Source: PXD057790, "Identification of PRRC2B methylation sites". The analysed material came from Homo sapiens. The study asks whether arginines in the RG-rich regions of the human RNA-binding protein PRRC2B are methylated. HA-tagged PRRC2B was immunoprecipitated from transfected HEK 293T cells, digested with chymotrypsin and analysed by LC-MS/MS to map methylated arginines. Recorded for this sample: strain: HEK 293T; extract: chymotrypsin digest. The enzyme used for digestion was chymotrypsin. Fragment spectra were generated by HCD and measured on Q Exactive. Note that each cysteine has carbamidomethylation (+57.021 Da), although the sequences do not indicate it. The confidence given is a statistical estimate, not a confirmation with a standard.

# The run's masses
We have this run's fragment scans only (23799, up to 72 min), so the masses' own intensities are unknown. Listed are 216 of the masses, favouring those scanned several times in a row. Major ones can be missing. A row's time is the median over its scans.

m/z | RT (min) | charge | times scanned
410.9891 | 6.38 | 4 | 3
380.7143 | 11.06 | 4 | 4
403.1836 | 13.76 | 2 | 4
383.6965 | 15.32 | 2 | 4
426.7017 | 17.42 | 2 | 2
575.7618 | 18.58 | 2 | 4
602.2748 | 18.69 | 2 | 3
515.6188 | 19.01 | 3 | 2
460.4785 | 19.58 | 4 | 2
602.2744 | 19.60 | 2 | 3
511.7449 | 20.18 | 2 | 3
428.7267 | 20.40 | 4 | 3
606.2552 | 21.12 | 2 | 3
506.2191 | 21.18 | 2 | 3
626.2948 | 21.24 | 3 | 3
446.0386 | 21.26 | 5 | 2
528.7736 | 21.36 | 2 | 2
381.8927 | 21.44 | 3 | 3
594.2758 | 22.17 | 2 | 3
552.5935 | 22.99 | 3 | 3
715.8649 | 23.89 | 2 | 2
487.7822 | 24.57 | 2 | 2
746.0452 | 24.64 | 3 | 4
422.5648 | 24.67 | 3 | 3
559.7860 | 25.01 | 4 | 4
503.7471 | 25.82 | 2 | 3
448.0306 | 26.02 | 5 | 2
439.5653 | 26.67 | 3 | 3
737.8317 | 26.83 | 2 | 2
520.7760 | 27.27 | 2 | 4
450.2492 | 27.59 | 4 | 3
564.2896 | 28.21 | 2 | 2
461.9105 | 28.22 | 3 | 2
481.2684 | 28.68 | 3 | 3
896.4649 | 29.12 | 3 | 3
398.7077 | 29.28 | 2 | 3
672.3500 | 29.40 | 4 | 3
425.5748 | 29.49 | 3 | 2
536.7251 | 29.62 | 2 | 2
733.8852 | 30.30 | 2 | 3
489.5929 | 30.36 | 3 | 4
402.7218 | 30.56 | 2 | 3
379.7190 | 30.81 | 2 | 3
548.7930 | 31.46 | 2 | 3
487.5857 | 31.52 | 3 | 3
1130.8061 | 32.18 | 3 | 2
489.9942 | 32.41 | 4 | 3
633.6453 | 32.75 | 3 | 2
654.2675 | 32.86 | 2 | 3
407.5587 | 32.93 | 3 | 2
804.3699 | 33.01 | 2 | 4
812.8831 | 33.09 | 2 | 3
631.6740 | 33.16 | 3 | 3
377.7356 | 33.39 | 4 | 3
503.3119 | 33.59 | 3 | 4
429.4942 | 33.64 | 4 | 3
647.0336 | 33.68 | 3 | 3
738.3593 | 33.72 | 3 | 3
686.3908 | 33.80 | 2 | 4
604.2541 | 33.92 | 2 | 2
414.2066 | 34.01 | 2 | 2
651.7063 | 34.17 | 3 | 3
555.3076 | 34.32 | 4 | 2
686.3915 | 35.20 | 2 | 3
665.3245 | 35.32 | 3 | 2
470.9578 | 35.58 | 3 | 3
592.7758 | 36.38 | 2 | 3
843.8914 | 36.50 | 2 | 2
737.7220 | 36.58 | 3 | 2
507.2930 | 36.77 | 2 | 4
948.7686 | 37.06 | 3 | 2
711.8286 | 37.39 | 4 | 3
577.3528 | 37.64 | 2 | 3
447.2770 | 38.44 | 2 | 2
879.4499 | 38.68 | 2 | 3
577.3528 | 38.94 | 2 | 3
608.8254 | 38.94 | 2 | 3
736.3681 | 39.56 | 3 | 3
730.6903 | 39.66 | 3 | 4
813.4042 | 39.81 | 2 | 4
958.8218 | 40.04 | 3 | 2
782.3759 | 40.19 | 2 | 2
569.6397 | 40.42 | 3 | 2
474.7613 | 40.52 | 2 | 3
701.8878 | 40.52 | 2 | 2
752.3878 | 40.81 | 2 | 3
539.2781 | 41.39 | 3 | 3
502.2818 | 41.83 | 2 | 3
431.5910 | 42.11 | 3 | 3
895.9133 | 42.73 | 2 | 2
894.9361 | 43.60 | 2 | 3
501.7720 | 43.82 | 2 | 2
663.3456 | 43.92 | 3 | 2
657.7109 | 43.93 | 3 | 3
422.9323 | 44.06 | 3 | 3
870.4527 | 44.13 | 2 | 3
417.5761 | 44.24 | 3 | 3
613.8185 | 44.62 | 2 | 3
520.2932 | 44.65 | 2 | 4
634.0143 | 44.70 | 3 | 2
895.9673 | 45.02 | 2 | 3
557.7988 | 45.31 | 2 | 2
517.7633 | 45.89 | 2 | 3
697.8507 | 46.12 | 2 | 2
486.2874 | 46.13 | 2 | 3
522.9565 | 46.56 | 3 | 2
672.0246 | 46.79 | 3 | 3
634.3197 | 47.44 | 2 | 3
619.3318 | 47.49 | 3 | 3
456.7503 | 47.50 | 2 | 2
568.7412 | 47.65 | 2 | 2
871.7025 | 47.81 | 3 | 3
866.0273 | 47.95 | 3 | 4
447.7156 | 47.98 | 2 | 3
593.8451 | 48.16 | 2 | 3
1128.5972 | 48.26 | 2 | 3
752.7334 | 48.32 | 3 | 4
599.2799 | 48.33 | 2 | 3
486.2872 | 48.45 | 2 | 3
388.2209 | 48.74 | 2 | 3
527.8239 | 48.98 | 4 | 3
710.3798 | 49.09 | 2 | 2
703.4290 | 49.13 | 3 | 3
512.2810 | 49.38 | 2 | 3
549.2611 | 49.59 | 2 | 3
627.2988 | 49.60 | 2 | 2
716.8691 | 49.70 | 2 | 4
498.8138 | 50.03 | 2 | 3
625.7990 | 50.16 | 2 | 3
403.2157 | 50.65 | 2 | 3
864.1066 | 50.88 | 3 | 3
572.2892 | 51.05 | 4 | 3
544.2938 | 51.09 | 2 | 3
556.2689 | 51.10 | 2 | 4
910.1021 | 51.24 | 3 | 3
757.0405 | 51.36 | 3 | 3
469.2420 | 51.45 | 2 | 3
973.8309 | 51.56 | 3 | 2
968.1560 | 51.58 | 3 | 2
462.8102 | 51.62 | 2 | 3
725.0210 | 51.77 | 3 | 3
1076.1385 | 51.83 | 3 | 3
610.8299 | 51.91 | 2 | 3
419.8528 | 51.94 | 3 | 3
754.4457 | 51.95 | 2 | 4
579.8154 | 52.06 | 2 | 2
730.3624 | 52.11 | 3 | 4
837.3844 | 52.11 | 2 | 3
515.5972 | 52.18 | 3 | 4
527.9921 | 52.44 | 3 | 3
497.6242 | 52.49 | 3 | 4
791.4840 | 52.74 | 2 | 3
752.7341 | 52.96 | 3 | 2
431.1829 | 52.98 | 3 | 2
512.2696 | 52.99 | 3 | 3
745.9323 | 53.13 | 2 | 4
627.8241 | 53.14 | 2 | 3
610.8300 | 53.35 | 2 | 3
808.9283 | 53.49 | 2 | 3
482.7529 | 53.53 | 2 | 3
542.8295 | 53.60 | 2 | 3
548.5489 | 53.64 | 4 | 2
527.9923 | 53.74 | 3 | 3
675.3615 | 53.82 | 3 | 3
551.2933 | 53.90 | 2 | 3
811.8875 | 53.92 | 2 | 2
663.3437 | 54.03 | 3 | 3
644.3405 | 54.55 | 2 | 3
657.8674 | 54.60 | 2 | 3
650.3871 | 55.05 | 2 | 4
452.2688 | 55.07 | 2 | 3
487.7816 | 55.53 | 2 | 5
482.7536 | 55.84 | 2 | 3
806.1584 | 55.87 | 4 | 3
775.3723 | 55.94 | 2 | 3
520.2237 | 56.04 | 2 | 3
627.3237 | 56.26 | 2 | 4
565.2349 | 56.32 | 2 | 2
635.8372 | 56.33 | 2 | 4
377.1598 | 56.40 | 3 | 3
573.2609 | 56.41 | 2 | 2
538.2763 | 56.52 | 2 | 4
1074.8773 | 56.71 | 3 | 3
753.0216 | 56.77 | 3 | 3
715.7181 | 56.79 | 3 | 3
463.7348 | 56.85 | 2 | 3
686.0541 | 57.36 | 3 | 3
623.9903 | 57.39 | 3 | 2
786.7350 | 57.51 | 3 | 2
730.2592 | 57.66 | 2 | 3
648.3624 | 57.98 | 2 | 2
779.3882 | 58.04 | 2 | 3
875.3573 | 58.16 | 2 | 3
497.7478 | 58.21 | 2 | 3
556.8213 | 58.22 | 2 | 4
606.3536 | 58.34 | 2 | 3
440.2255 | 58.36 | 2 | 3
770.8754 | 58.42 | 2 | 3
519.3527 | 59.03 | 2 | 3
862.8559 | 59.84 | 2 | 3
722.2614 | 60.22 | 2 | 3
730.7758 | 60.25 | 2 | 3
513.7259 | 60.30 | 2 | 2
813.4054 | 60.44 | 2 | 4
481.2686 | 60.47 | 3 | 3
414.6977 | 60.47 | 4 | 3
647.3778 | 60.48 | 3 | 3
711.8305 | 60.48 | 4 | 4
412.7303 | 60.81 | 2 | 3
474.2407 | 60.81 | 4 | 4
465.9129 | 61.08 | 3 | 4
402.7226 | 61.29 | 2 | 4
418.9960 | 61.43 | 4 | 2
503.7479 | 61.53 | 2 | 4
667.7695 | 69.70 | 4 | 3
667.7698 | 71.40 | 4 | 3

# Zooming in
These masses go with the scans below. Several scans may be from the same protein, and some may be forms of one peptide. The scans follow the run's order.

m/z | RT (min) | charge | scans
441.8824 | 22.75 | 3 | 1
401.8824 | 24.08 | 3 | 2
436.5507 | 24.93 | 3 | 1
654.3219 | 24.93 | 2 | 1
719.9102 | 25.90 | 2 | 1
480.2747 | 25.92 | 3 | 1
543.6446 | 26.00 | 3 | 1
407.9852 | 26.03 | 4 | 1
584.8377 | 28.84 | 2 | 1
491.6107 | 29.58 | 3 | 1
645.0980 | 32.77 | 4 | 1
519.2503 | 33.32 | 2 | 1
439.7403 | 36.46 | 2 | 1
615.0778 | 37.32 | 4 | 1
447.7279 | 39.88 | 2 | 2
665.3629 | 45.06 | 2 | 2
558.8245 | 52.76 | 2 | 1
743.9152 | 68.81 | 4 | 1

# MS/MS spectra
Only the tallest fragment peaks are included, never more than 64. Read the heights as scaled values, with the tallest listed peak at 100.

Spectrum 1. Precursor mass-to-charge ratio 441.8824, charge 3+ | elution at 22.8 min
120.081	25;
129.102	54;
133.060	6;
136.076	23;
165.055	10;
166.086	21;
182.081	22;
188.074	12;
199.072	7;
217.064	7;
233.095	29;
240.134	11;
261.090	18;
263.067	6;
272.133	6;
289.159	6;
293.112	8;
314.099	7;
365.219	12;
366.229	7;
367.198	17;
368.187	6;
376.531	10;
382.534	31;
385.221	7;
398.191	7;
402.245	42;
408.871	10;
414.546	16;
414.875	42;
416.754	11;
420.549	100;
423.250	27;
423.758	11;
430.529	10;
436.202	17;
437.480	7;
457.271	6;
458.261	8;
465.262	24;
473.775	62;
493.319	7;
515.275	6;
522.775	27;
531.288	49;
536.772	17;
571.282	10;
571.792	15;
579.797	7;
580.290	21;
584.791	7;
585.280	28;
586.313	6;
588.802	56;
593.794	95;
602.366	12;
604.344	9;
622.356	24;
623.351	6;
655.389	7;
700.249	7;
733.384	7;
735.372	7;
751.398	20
Proposed peptide: M[Oxidation]DDTSRSIIRN (0.99)
Fragment ions: 133.060 is y1; 289.159 is y2; 402.245 is y3; 602.366 is y5; 423.250 is y7++; 473.775 is y8++; 531.288 is y9++; 588.802 is y10++; 263.067 is b2; 272.133 is y2-NH3; 385.221 is y3-NH3; 465.262 is y8-NH3++; 522.775 is y9-NH3++; 579.797 is y10-H2O++; 580.290 is y10-NH3++; 199.072 is b2-CH4SO; 314.099 is b3-CH4SO; 420.549 is prec-CH4SO+++; 436.202 is prec-NH3+++

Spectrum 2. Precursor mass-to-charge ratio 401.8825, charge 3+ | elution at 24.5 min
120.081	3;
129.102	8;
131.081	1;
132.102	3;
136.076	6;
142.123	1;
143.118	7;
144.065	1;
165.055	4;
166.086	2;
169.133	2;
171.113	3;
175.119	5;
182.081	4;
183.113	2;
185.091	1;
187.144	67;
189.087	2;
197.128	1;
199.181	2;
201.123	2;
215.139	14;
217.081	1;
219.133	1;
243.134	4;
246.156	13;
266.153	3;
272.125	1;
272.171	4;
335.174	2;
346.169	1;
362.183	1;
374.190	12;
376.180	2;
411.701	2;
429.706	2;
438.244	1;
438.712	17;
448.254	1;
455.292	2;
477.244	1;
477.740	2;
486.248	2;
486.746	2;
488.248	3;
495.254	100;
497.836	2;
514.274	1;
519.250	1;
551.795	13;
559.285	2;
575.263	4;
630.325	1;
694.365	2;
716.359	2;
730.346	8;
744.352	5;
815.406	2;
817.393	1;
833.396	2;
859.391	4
Proposed peptide: TLLESEREAR (0.99)
Fragment ions: 175.119 is y1; 246.156 is y2; 266.153 is y4++; 374.190 is y6++; 438.712 is y7++; 495.254 is y8++; 551.795 is y9++; 215.139 is b2; 514.274 is y4-NH3; 730.346 is y6-NH3; 859.391 is y7-NH3; 429.706 is y7-H2O++; 486.248 is y8-H2O++; 197.128 is b2-H2O; 187.144 is a2; 189.087 is ES-CO internal; 217.081 is ES internal; 243.134 is LE internal

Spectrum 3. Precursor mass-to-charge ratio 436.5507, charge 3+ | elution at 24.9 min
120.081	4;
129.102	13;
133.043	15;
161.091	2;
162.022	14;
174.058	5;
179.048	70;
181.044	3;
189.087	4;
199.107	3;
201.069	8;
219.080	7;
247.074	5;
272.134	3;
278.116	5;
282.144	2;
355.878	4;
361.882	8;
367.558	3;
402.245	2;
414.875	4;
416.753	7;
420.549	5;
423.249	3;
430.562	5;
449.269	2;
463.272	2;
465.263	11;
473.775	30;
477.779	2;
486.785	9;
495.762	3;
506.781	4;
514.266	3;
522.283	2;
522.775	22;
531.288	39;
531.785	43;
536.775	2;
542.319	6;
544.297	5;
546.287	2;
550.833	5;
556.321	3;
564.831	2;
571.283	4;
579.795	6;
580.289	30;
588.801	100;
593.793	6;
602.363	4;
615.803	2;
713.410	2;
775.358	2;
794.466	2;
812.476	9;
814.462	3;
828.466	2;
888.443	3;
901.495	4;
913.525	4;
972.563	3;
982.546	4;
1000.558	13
Relative to scan 1, this peptide measures about 16.00 Da lighter. Recurring here: scan 1's y3, y5, y7++, y8++, y9++ and y10++. Moved by the same mass: scan 1's b2 to 247.074.
Proposed peptide: MDDTSRSIIRN (0.99)
Fragment ions: 402.245 is y3; 602.363 is y5; 423.249 is y7++; 473.775 is y8++; 531.288 is y9++; 588.801 is y10++; 247.074 is b2; 272.134 is y2-NH3; 828.466 is y7-NH3; 465.263 is y8-NH3++; 522.283 is y9-H2O++; 522.775 is y9-NH3++; 579.795 is y10-H2O++; 580.289 is y10-NH3++; 219.080 is a2; 161.091 is TS-CO internal; 189.087 is TS internal; 531.785 is y9++ isotope

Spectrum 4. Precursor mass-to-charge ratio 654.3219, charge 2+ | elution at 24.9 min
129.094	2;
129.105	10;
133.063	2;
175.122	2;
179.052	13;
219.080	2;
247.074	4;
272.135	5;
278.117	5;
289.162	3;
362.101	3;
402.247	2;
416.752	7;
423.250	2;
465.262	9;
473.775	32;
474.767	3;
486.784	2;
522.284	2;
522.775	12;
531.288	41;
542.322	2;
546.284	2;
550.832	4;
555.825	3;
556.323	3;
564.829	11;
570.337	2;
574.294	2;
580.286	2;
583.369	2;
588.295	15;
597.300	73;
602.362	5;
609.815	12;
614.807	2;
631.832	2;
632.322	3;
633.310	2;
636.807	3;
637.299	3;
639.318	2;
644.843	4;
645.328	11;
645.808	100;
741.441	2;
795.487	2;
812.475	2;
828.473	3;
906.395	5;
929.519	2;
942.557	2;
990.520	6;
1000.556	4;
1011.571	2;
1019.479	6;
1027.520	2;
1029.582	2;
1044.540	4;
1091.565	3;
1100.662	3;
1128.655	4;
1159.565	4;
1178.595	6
Same neutral mass as scan 3, in a different charge state and at about the same time. Recurring here: that scan's b2, y3, y5, y7++, y8++ and y9++.
Proposed peptide: MDDTSRSIIRN (0.99)
Fragment ions: 289.162 is y2; 402.247 is y3; 602.362 is y5; 423.250 is y7++; 473.775 is y8++; 531.288 is y9++; 247.074 is b2; 362.101 is b3; 906.395 is b8; 1019.479 is b9; 588.295 is b10++; 272.135 is y2-NH3; 741.441 is y6-NH3; 828.473 is y7-NH3; 929.519 is y8-NH3; 465.262 is y8-NH3++; 1044.540 is y9-NH3; 522.284 is y9-H2O++; 522.775 is y9-NH3++; 1159.565 is y10-NH3; 580.286 is y10-NH3++; 219.080 is a2; 645.808 is prec-NH3++

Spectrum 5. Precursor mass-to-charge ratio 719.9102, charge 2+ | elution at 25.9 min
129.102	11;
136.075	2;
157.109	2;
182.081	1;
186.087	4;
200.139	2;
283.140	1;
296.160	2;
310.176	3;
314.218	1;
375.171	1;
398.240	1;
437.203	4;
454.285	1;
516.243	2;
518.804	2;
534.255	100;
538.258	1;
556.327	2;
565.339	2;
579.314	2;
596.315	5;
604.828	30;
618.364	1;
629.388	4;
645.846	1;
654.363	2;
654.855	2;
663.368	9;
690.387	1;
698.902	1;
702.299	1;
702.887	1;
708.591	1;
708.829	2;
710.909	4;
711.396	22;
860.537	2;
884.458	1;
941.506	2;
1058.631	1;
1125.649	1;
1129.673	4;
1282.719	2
Proposed peptide: RNVKGPVREGDVL (0.99)
Fragment ions: 941.506 is y9; 1282.719 is y12; 454.285 is b8++; 518.804 is b9++; 604.828 is b11++; 654.363 is b12++; 596.315 is b11-NH3++; 645.846 is b12-NH3++; 710.909 is prec-H2O++; 711.396 is prec-NH3++

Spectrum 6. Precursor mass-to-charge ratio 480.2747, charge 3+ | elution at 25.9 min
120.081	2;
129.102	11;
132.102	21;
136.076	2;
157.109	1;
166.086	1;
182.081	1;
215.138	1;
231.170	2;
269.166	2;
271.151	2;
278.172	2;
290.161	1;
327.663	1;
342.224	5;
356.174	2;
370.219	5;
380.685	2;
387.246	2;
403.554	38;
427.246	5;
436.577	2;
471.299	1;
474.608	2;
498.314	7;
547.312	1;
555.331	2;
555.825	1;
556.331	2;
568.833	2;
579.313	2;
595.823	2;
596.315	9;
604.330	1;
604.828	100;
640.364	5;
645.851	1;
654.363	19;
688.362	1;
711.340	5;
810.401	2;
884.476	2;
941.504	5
Same neutral mass as scan 5, at another charge and at about the same time. Recurring here: scan 5's b11++, b12++ and y9.
Proposed peptide: RNVKGPVREGDVL (0.99)
Fragment ions: 132.102 is y1; 231.170 is y2; 688.362 is y6; 884.476 is y8; 941.504 is y9; 271.151 is b2; 370.219 is b3; 498.314 is b4; 555.331 is b5; 278.172 is b5++; 547.312 is b10++; 604.828 is b11++; 654.363 is b12++; 269.166 is b5-H2O++; 595.823 is b11-H2O++; 596.315 is b11-NH3++; 645.851 is b12-NH3++; 342.224 is a3

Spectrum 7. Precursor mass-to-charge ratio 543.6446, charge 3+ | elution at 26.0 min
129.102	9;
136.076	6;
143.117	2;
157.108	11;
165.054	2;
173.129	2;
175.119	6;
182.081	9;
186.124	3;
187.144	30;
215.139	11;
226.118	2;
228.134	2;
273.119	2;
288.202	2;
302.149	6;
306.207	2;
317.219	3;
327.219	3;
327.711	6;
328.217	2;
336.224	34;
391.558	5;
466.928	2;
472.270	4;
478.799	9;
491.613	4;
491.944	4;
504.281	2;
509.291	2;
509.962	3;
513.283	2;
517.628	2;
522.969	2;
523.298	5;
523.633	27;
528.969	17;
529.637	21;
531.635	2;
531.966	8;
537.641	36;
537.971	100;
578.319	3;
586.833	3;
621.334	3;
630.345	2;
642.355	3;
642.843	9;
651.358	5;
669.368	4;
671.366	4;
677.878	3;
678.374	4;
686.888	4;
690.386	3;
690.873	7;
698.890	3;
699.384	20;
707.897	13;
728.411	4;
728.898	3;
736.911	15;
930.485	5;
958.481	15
Compared with scan 2, the neutral mass is about 425.29 Da heavier. The peaks in common include that scan's b2 and y1. Shifted by that mass, divided by the ion's charge: scan 2's y4++ to 478.799 (y7++ here), y6++ to 586.833 (y9++ here), y7++ to 651.358 (y10++ here), y8++ to 707.897 (y11++ here).
Proposed peptide: TLLESEREARRLR (0.99)
Fragment ions: 175.119 is y1; 288.202 is y2; 336.224 is y5++; 478.799 is y7++; 586.833 is y9++; 651.358 is y10++; 707.897 is y11++; 472.270 is y11+++; 509.962 is y12+++; 215.139 is b2; 328.217 is b3; 958.481 is b8; 671.366 is b11++; 157.108 is y1-H2O; 327.711 is y5-NH3++; 578.319 is y9-NH3++; 642.355 is y10-H2O++; 642.843 is y10-NH3++; 698.890 is y11-H2O++; 699.384 is y11-NH3++; 187.144 is a2; 930.485 is a8; 537.641 is prec-H2O+++; 537.971 is prec-NH3+++

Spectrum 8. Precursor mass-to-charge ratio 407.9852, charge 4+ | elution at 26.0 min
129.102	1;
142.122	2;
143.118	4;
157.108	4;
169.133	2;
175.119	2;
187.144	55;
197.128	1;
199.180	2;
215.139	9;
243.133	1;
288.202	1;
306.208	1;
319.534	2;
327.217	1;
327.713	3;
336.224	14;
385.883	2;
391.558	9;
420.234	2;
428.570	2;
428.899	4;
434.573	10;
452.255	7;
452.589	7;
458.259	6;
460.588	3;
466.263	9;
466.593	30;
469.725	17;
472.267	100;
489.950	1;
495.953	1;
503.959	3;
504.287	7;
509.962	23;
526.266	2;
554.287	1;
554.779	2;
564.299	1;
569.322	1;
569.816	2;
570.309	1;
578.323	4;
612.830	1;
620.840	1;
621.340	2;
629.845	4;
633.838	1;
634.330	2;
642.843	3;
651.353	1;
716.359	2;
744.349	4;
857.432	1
The same neutral mass as scan 7, in a different charge state and at about the same time. Shared peaks include that scan's b2, y1, y2, y5++, y10++, y11+++ and y12+++.
Proposed peptide: TLLESEREARRLR (0.99)
Fragment ions: 175.119 is y1; 288.202 is y2; 336.224 is y5++; 319.534 is y7+++; 391.558 is y9+++; 651.353 is y10++; 434.573 is y10+++; 472.267 is y11+++; 509.962 is y12+++; 215.139 is b2; 157.108 is y1-H2O; 327.713 is y5-NH3++; 578.323 is y9-NH3++; 642.843 is y10-NH3++; 197.128 is b2-H2O; 187.144 is a2; 243.133 is LE internal

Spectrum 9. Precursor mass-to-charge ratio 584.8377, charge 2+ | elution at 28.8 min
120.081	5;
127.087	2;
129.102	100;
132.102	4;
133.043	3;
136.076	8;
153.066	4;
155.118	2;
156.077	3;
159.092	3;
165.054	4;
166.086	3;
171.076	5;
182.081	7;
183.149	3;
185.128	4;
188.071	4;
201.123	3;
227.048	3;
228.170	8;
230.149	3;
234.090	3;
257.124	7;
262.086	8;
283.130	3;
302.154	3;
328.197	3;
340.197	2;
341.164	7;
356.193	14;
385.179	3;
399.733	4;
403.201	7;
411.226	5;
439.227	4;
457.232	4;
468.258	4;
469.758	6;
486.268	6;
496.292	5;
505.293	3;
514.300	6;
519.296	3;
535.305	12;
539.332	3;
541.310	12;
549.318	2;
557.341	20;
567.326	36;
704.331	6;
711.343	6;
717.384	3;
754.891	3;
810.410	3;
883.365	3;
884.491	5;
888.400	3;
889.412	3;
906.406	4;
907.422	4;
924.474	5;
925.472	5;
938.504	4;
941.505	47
Relative to scan 6, this peptide measures about 270.14 Da lighter. The peaks in common include that scan's y1, y8 and y9. Shifted by that mass, divided by the ion's charge: scan 6's b4 to 228.170 (b2 here), b11++ to 469.758 (b9++ here), b12++ to 519.296 (b10++ here).
Proposed peptide: VKGPVREGDVL (0.99)
Fragment ions: 132.102 is y1; 884.491 is y8; 941.505 is y9; 535.305 is y10++; 228.170 is b2; 938.504 is b9; 469.758 is b9++; 519.296 is b10++; 924.474 is y9-NH3; 925.472 is y9-NH3 isotope

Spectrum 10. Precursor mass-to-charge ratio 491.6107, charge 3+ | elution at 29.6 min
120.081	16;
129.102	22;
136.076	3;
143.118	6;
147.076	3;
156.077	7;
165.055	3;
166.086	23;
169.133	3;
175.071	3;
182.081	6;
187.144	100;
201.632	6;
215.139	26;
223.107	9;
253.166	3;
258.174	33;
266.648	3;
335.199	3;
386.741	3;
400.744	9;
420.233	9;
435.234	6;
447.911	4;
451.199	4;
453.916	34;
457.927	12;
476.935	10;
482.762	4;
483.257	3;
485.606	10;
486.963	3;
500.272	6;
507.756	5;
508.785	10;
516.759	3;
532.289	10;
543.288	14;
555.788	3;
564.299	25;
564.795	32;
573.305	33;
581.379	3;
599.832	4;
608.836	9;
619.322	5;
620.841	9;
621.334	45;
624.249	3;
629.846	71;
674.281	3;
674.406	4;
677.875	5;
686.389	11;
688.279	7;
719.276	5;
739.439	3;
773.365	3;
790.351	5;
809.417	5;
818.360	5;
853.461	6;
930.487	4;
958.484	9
Compared with scan 8, this peptide measures about 156.10 Da lighter. The peaks in common include that scan's b2. Shifted by that mass, divided by the ion's charge: that scan's y5++ to 258.174 (y4++ here), y10++ to 573.305 (y9++ here), y11+++ to 420.233 (y10+++ here), y12+++ to 457.927 (y11+++ here).
Proposed peptide: TLLESEREARRL (0.99)
Fragment ions: 258.174 is y4++; 400.744 is y6++; 508.785 is y8++; 573.305 is y9++; 629.846 is y10++; 420.233 is y10+++; 686.389 is y11++; 457.927 is y11+++; 215.139 is b2; 958.484 is b8; 500.272 is y8-NH3++; 564.299 is y9-H2O++; 564.795 is y9-NH3++; 620.841 is y10-H2O++; 621.334 is y10-NH3++; 677.875 is y11-NH3++; 187.144 is a2; 930.487 is a8; 485.606 is prec-H2O+++

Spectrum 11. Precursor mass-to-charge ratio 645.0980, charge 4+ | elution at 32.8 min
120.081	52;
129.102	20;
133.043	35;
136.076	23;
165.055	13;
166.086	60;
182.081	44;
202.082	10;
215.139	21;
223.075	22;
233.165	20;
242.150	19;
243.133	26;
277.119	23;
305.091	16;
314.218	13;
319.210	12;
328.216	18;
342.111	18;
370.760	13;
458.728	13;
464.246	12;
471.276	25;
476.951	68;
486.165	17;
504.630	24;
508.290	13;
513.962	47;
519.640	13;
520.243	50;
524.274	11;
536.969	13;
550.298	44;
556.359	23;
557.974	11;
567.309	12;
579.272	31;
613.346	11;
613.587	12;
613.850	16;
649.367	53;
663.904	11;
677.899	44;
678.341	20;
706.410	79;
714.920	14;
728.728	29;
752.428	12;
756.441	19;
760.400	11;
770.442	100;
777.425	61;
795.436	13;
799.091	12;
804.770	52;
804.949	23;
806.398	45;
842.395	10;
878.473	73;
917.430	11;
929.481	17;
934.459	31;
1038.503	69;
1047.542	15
Proposed peptide: ARVTKVLGRTGSQGQCTQVRVEF (0.99)
Fragment ions: 166.086 is y1; 550.298 is y4; 649.367 is y5; 777.425 is y6; 878.473 is y7; 1038.503 is y8; 556.359 is b5; 328.216 is b6++; 677.899 is b13++; 706.410 is b14++; 471.276 is b14+++; 770.442 is b15++; 513.962 is b15+++; 567.309 is b16+++; 728.728 is b20+++; 804.770 is b22+++; 277.119 is y2-H2O; 760.400 is y6-NH3; 319.210 is b6-H2O++; 120.081 is imm F; 133.043 is imm C(cam)

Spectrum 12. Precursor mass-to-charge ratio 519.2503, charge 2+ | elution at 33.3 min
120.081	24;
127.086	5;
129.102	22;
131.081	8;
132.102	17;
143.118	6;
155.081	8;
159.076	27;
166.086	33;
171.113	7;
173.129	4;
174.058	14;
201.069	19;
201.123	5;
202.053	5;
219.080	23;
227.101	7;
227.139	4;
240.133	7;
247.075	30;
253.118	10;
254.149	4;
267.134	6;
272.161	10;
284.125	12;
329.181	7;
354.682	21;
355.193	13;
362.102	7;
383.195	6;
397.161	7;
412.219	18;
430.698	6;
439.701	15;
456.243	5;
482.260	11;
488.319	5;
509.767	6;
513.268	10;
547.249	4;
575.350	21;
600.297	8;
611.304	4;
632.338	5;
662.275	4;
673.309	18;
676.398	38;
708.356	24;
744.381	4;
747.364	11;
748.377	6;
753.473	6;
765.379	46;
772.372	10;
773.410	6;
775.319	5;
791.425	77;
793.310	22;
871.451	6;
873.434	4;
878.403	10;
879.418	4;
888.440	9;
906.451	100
Against scan 4, the neutral mass is about 270.14 Da lighter. Shared peaks include scan 4's b2 and b3. Shifted by that mass: that scan's y3 to 132.102 (y1 here).
Proposed peptide: MDDTSRSII (0.99)
Fragment ions: 132.102 is y1; 488.319 is y4; 575.350 is y5; 676.398 is y6; 791.425 is y7; 906.451 is y8; 247.075 is b2; 362.102 is b3; 793.310 is b7; 397.161 is b7++; 773.410 is y7-H2O; 888.440 is y8-H2O; 219.080 is a2; 173.129 is SI-CO internal; 201.123 is SI internal

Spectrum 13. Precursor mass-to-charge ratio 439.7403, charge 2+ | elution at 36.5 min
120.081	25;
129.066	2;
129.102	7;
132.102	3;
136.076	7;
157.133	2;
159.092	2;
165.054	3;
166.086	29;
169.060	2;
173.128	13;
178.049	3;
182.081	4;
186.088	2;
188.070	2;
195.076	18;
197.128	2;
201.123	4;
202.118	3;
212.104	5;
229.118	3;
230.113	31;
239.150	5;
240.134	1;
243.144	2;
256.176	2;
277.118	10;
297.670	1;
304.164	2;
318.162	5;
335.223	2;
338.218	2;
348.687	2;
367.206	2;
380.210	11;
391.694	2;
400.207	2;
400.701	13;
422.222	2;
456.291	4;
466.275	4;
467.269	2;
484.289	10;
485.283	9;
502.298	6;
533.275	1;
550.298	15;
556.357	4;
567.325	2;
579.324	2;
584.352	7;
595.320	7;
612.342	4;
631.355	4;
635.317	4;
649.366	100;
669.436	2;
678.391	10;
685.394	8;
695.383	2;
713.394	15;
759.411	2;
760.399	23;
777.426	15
Compared with scan 11, the neutral mass is about 1698.90 Da lighter. Recurring here: scan 11's y1, y4, y5 and y6.
Proposed peptide: TQVRVEF (0.99)
Fragment ions: 166.086 is y1; 550.298 is y4; 649.366 is y5; 777.426 is y6; 230.113 is b2; 485.283 is b4; 243.144 is b4++; 584.352 is b5; 713.394 is b6; 277.118 is y2-H2O; 533.275 is y4-NH3; 631.355 is y5-H2O; 759.411 is y6-H2O; 760.399 is y6-NH3; 380.210 is y6-H2O++; 212.104 is b2-H2O; 467.269 is b4-H2O; 567.325 is b5-NH3; 695.383 is b6-H2O; 348.687 is b6-NH3++; 202.118 is a2; 556.357 is a5; 685.394 is a6; 201.123 is VE-CO internal; 229.118 is VE internal; 256.176 is VR internal; 484.289 is VRVE internal; 120.081 is imm F

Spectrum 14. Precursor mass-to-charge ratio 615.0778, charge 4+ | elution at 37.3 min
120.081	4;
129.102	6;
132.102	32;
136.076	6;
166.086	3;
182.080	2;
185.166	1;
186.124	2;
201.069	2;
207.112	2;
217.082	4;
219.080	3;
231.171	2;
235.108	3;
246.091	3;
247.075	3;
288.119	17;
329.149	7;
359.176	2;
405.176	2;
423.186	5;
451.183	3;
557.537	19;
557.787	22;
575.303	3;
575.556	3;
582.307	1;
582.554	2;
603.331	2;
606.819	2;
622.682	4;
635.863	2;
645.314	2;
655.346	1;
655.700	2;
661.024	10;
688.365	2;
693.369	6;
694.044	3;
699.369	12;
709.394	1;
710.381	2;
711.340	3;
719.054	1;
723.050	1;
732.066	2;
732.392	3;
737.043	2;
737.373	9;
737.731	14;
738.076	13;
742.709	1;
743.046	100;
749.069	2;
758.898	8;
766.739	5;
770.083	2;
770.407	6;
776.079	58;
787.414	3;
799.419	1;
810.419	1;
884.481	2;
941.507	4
Relative to scan 6, the neutral mass is about 1018.48 Da heavier. Recurring here: scan 6's y1, y2, y6, y8 and y9. Moved by the same mass, divided by the ion's charge: scan 6's b5++ to 787.414 (b14++ here).
Proposed peptide: MDDTSRSIIRNVKGPVREGDVL (0.90)
Fragment ions: 132.102 is y1; 231.171 is y2; 688.365 is y6; 884.481 is y8; 941.507 is y9; 737.731 is y20+++; 247.075 is b2; 645.314 is b11++; 758.898 is b13++; 787.414 is b14++; 743.046 is b20+++; 776.079 is b21+++; 770.407 is y7-NH3; 219.080 is a2; 186.124 is KG internal; 217.082 is DT internal

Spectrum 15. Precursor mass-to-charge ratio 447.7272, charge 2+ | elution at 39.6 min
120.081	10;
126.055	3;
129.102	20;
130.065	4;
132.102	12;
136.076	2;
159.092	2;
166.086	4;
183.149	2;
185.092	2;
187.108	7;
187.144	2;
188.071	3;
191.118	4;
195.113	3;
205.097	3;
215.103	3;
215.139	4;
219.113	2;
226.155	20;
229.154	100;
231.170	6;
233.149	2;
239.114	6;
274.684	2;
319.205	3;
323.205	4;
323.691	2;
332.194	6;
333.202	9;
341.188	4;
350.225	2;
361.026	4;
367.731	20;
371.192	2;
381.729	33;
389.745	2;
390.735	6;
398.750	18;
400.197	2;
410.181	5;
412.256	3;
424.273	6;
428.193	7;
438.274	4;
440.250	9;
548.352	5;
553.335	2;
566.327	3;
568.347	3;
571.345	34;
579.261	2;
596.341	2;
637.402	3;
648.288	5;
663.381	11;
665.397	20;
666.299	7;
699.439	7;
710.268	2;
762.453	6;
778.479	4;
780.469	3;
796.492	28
Proposed peptide: THPGWSPL (0.60)
Fragment ions: 132.102 is y1; 229.154 is y2; 239.114 is b2; 579.261 is b5; 666.299 is b6; 648.288 is b6-H2O; 428.193 is PGWS internal; 159.092 is imm W

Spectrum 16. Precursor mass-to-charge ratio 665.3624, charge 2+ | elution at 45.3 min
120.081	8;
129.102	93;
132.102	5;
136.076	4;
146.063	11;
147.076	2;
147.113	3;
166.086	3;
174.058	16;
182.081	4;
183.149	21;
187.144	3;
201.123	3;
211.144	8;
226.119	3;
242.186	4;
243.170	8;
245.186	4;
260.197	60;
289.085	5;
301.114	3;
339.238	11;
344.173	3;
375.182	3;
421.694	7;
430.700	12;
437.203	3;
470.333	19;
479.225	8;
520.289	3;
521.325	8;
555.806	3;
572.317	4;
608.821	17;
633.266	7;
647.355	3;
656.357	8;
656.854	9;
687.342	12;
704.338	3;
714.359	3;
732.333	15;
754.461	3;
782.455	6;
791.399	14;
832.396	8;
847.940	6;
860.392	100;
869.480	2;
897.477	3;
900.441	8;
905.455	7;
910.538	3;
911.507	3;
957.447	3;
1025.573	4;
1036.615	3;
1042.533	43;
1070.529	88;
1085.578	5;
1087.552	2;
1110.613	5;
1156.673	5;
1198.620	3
Proposed peptide: [Acetyl]-MDTSRVQPIKL (0.99)
Fragment ions: 132.102 is y1; 260.197 is y2; 470.333 is y4; 521.325 is y9++; 1156.673 is y10; 174.058 is b1; 289.085 is b2; 633.266 is b5; 732.333 is b6; 860.392 is b7; 430.700 is b7++; 957.447 is b8; 479.225 is b8++; 1070.529 is b9; 1198.620 is b10; 242.186 is y2-H2O; 243.170 is y2-NH3; 421.694 is b7-H2O++; 146.063 is a1; 704.338 is a6; 832.396 is a7; 1042.533 is a9; 656.357 is prec-H2O++; 656.854 is prec-NH3++; 183.149 is PI-CO internal; 211.144 is PI internal; 226.119 is QP internal; 339.238 is PIK internal

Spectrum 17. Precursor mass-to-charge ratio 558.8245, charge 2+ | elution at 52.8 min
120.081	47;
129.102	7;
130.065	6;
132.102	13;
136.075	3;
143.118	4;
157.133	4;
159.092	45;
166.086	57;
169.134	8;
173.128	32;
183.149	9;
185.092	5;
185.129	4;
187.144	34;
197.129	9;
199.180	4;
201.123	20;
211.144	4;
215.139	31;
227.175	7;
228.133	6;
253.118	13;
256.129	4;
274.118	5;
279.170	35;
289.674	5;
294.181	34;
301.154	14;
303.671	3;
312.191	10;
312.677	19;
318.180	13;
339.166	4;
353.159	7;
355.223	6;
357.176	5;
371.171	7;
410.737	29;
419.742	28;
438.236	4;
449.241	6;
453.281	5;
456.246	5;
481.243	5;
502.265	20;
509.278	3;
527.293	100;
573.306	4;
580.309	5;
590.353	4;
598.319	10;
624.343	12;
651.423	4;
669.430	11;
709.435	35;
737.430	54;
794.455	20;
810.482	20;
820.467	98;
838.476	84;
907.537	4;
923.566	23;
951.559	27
Proposed peptide: RALGEPITLF (0.99)
Fragment ions: 166.086 is y1; 279.170 is y2; 590.353 is y5; 527.293 is b5; 624.343 is b6; 312.677 is b6++; 737.430 is b7; 838.476 is b8; 419.742 is b8++; 951.559 is b9; 509.278 is b5-H2O; 303.671 is b6-H2O++; 820.467 is b8-H2O; 410.737 is b8-H2O++; 709.435 is a7; 810.482 is a8; 923.566 is a9; 157.133 is AL-CO internal; 183.149 is PI-CO internal; 185.129 is AL internal; 187.144 is IT-CO internal; 197.129 is IT-H2O internal; 211.144 is PI internal; 215.139 is IT internal; 294.181 is PIT-H2O internal; 312.191 is PIT internal; 120.081 is imm F

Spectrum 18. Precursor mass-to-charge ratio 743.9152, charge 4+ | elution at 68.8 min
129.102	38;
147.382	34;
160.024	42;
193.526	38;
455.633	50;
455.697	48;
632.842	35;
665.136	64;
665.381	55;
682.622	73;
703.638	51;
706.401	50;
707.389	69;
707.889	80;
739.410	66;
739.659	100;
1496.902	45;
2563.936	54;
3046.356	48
Proposed peptide: unidentified

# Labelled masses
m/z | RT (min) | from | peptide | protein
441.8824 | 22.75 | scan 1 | M[Oxidation]DDTSRSIIRN | RPS28
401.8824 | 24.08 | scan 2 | TLLESEREAR | RPS28
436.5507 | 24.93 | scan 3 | MDDTSRSIIRN | RPS28
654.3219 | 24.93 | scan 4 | MDDTSRSIIRN | RPS28
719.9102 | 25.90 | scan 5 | RNVKGPVREGDVL | RPS28
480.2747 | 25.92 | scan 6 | RNVKGPVREGDVL | RPS28
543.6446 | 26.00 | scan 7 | TLLESEREARRLR | RPS28
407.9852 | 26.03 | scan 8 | TLLESEREARRLR | RPS28
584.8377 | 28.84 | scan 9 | VKGPVREGDVL | RPS28
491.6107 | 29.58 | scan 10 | TLLESEREARRL | RPS28
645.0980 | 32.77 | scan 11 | ARVTKVLGRTGSQGQCTQVRVEF | RPS28
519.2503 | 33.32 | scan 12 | MDDTSRSII | RPS28
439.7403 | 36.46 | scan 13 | TQVRVEF | RPS28
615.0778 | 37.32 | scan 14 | MDDTSRSIIRNVKGPVREGDVL | RPS28
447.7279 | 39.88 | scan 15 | THPGWSPL (uncertain) | PRPF4, if the peptide is right
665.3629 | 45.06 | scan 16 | [Acetyl]-MDTSRVQPIKL | RPS28
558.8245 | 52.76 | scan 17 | RALGEPITLF | PRPF4
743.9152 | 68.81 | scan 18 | unlabelled | -

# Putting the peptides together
- Scans 1, 2, 3, 4, 5, 6, 7, 8, 9, 10, 11, 12, 13, 14 and 16: 11 peptides of Small ribosomal subunit protein eS28 (RPS28, P62857). These scans cover residues 1-69 of its 69 residues.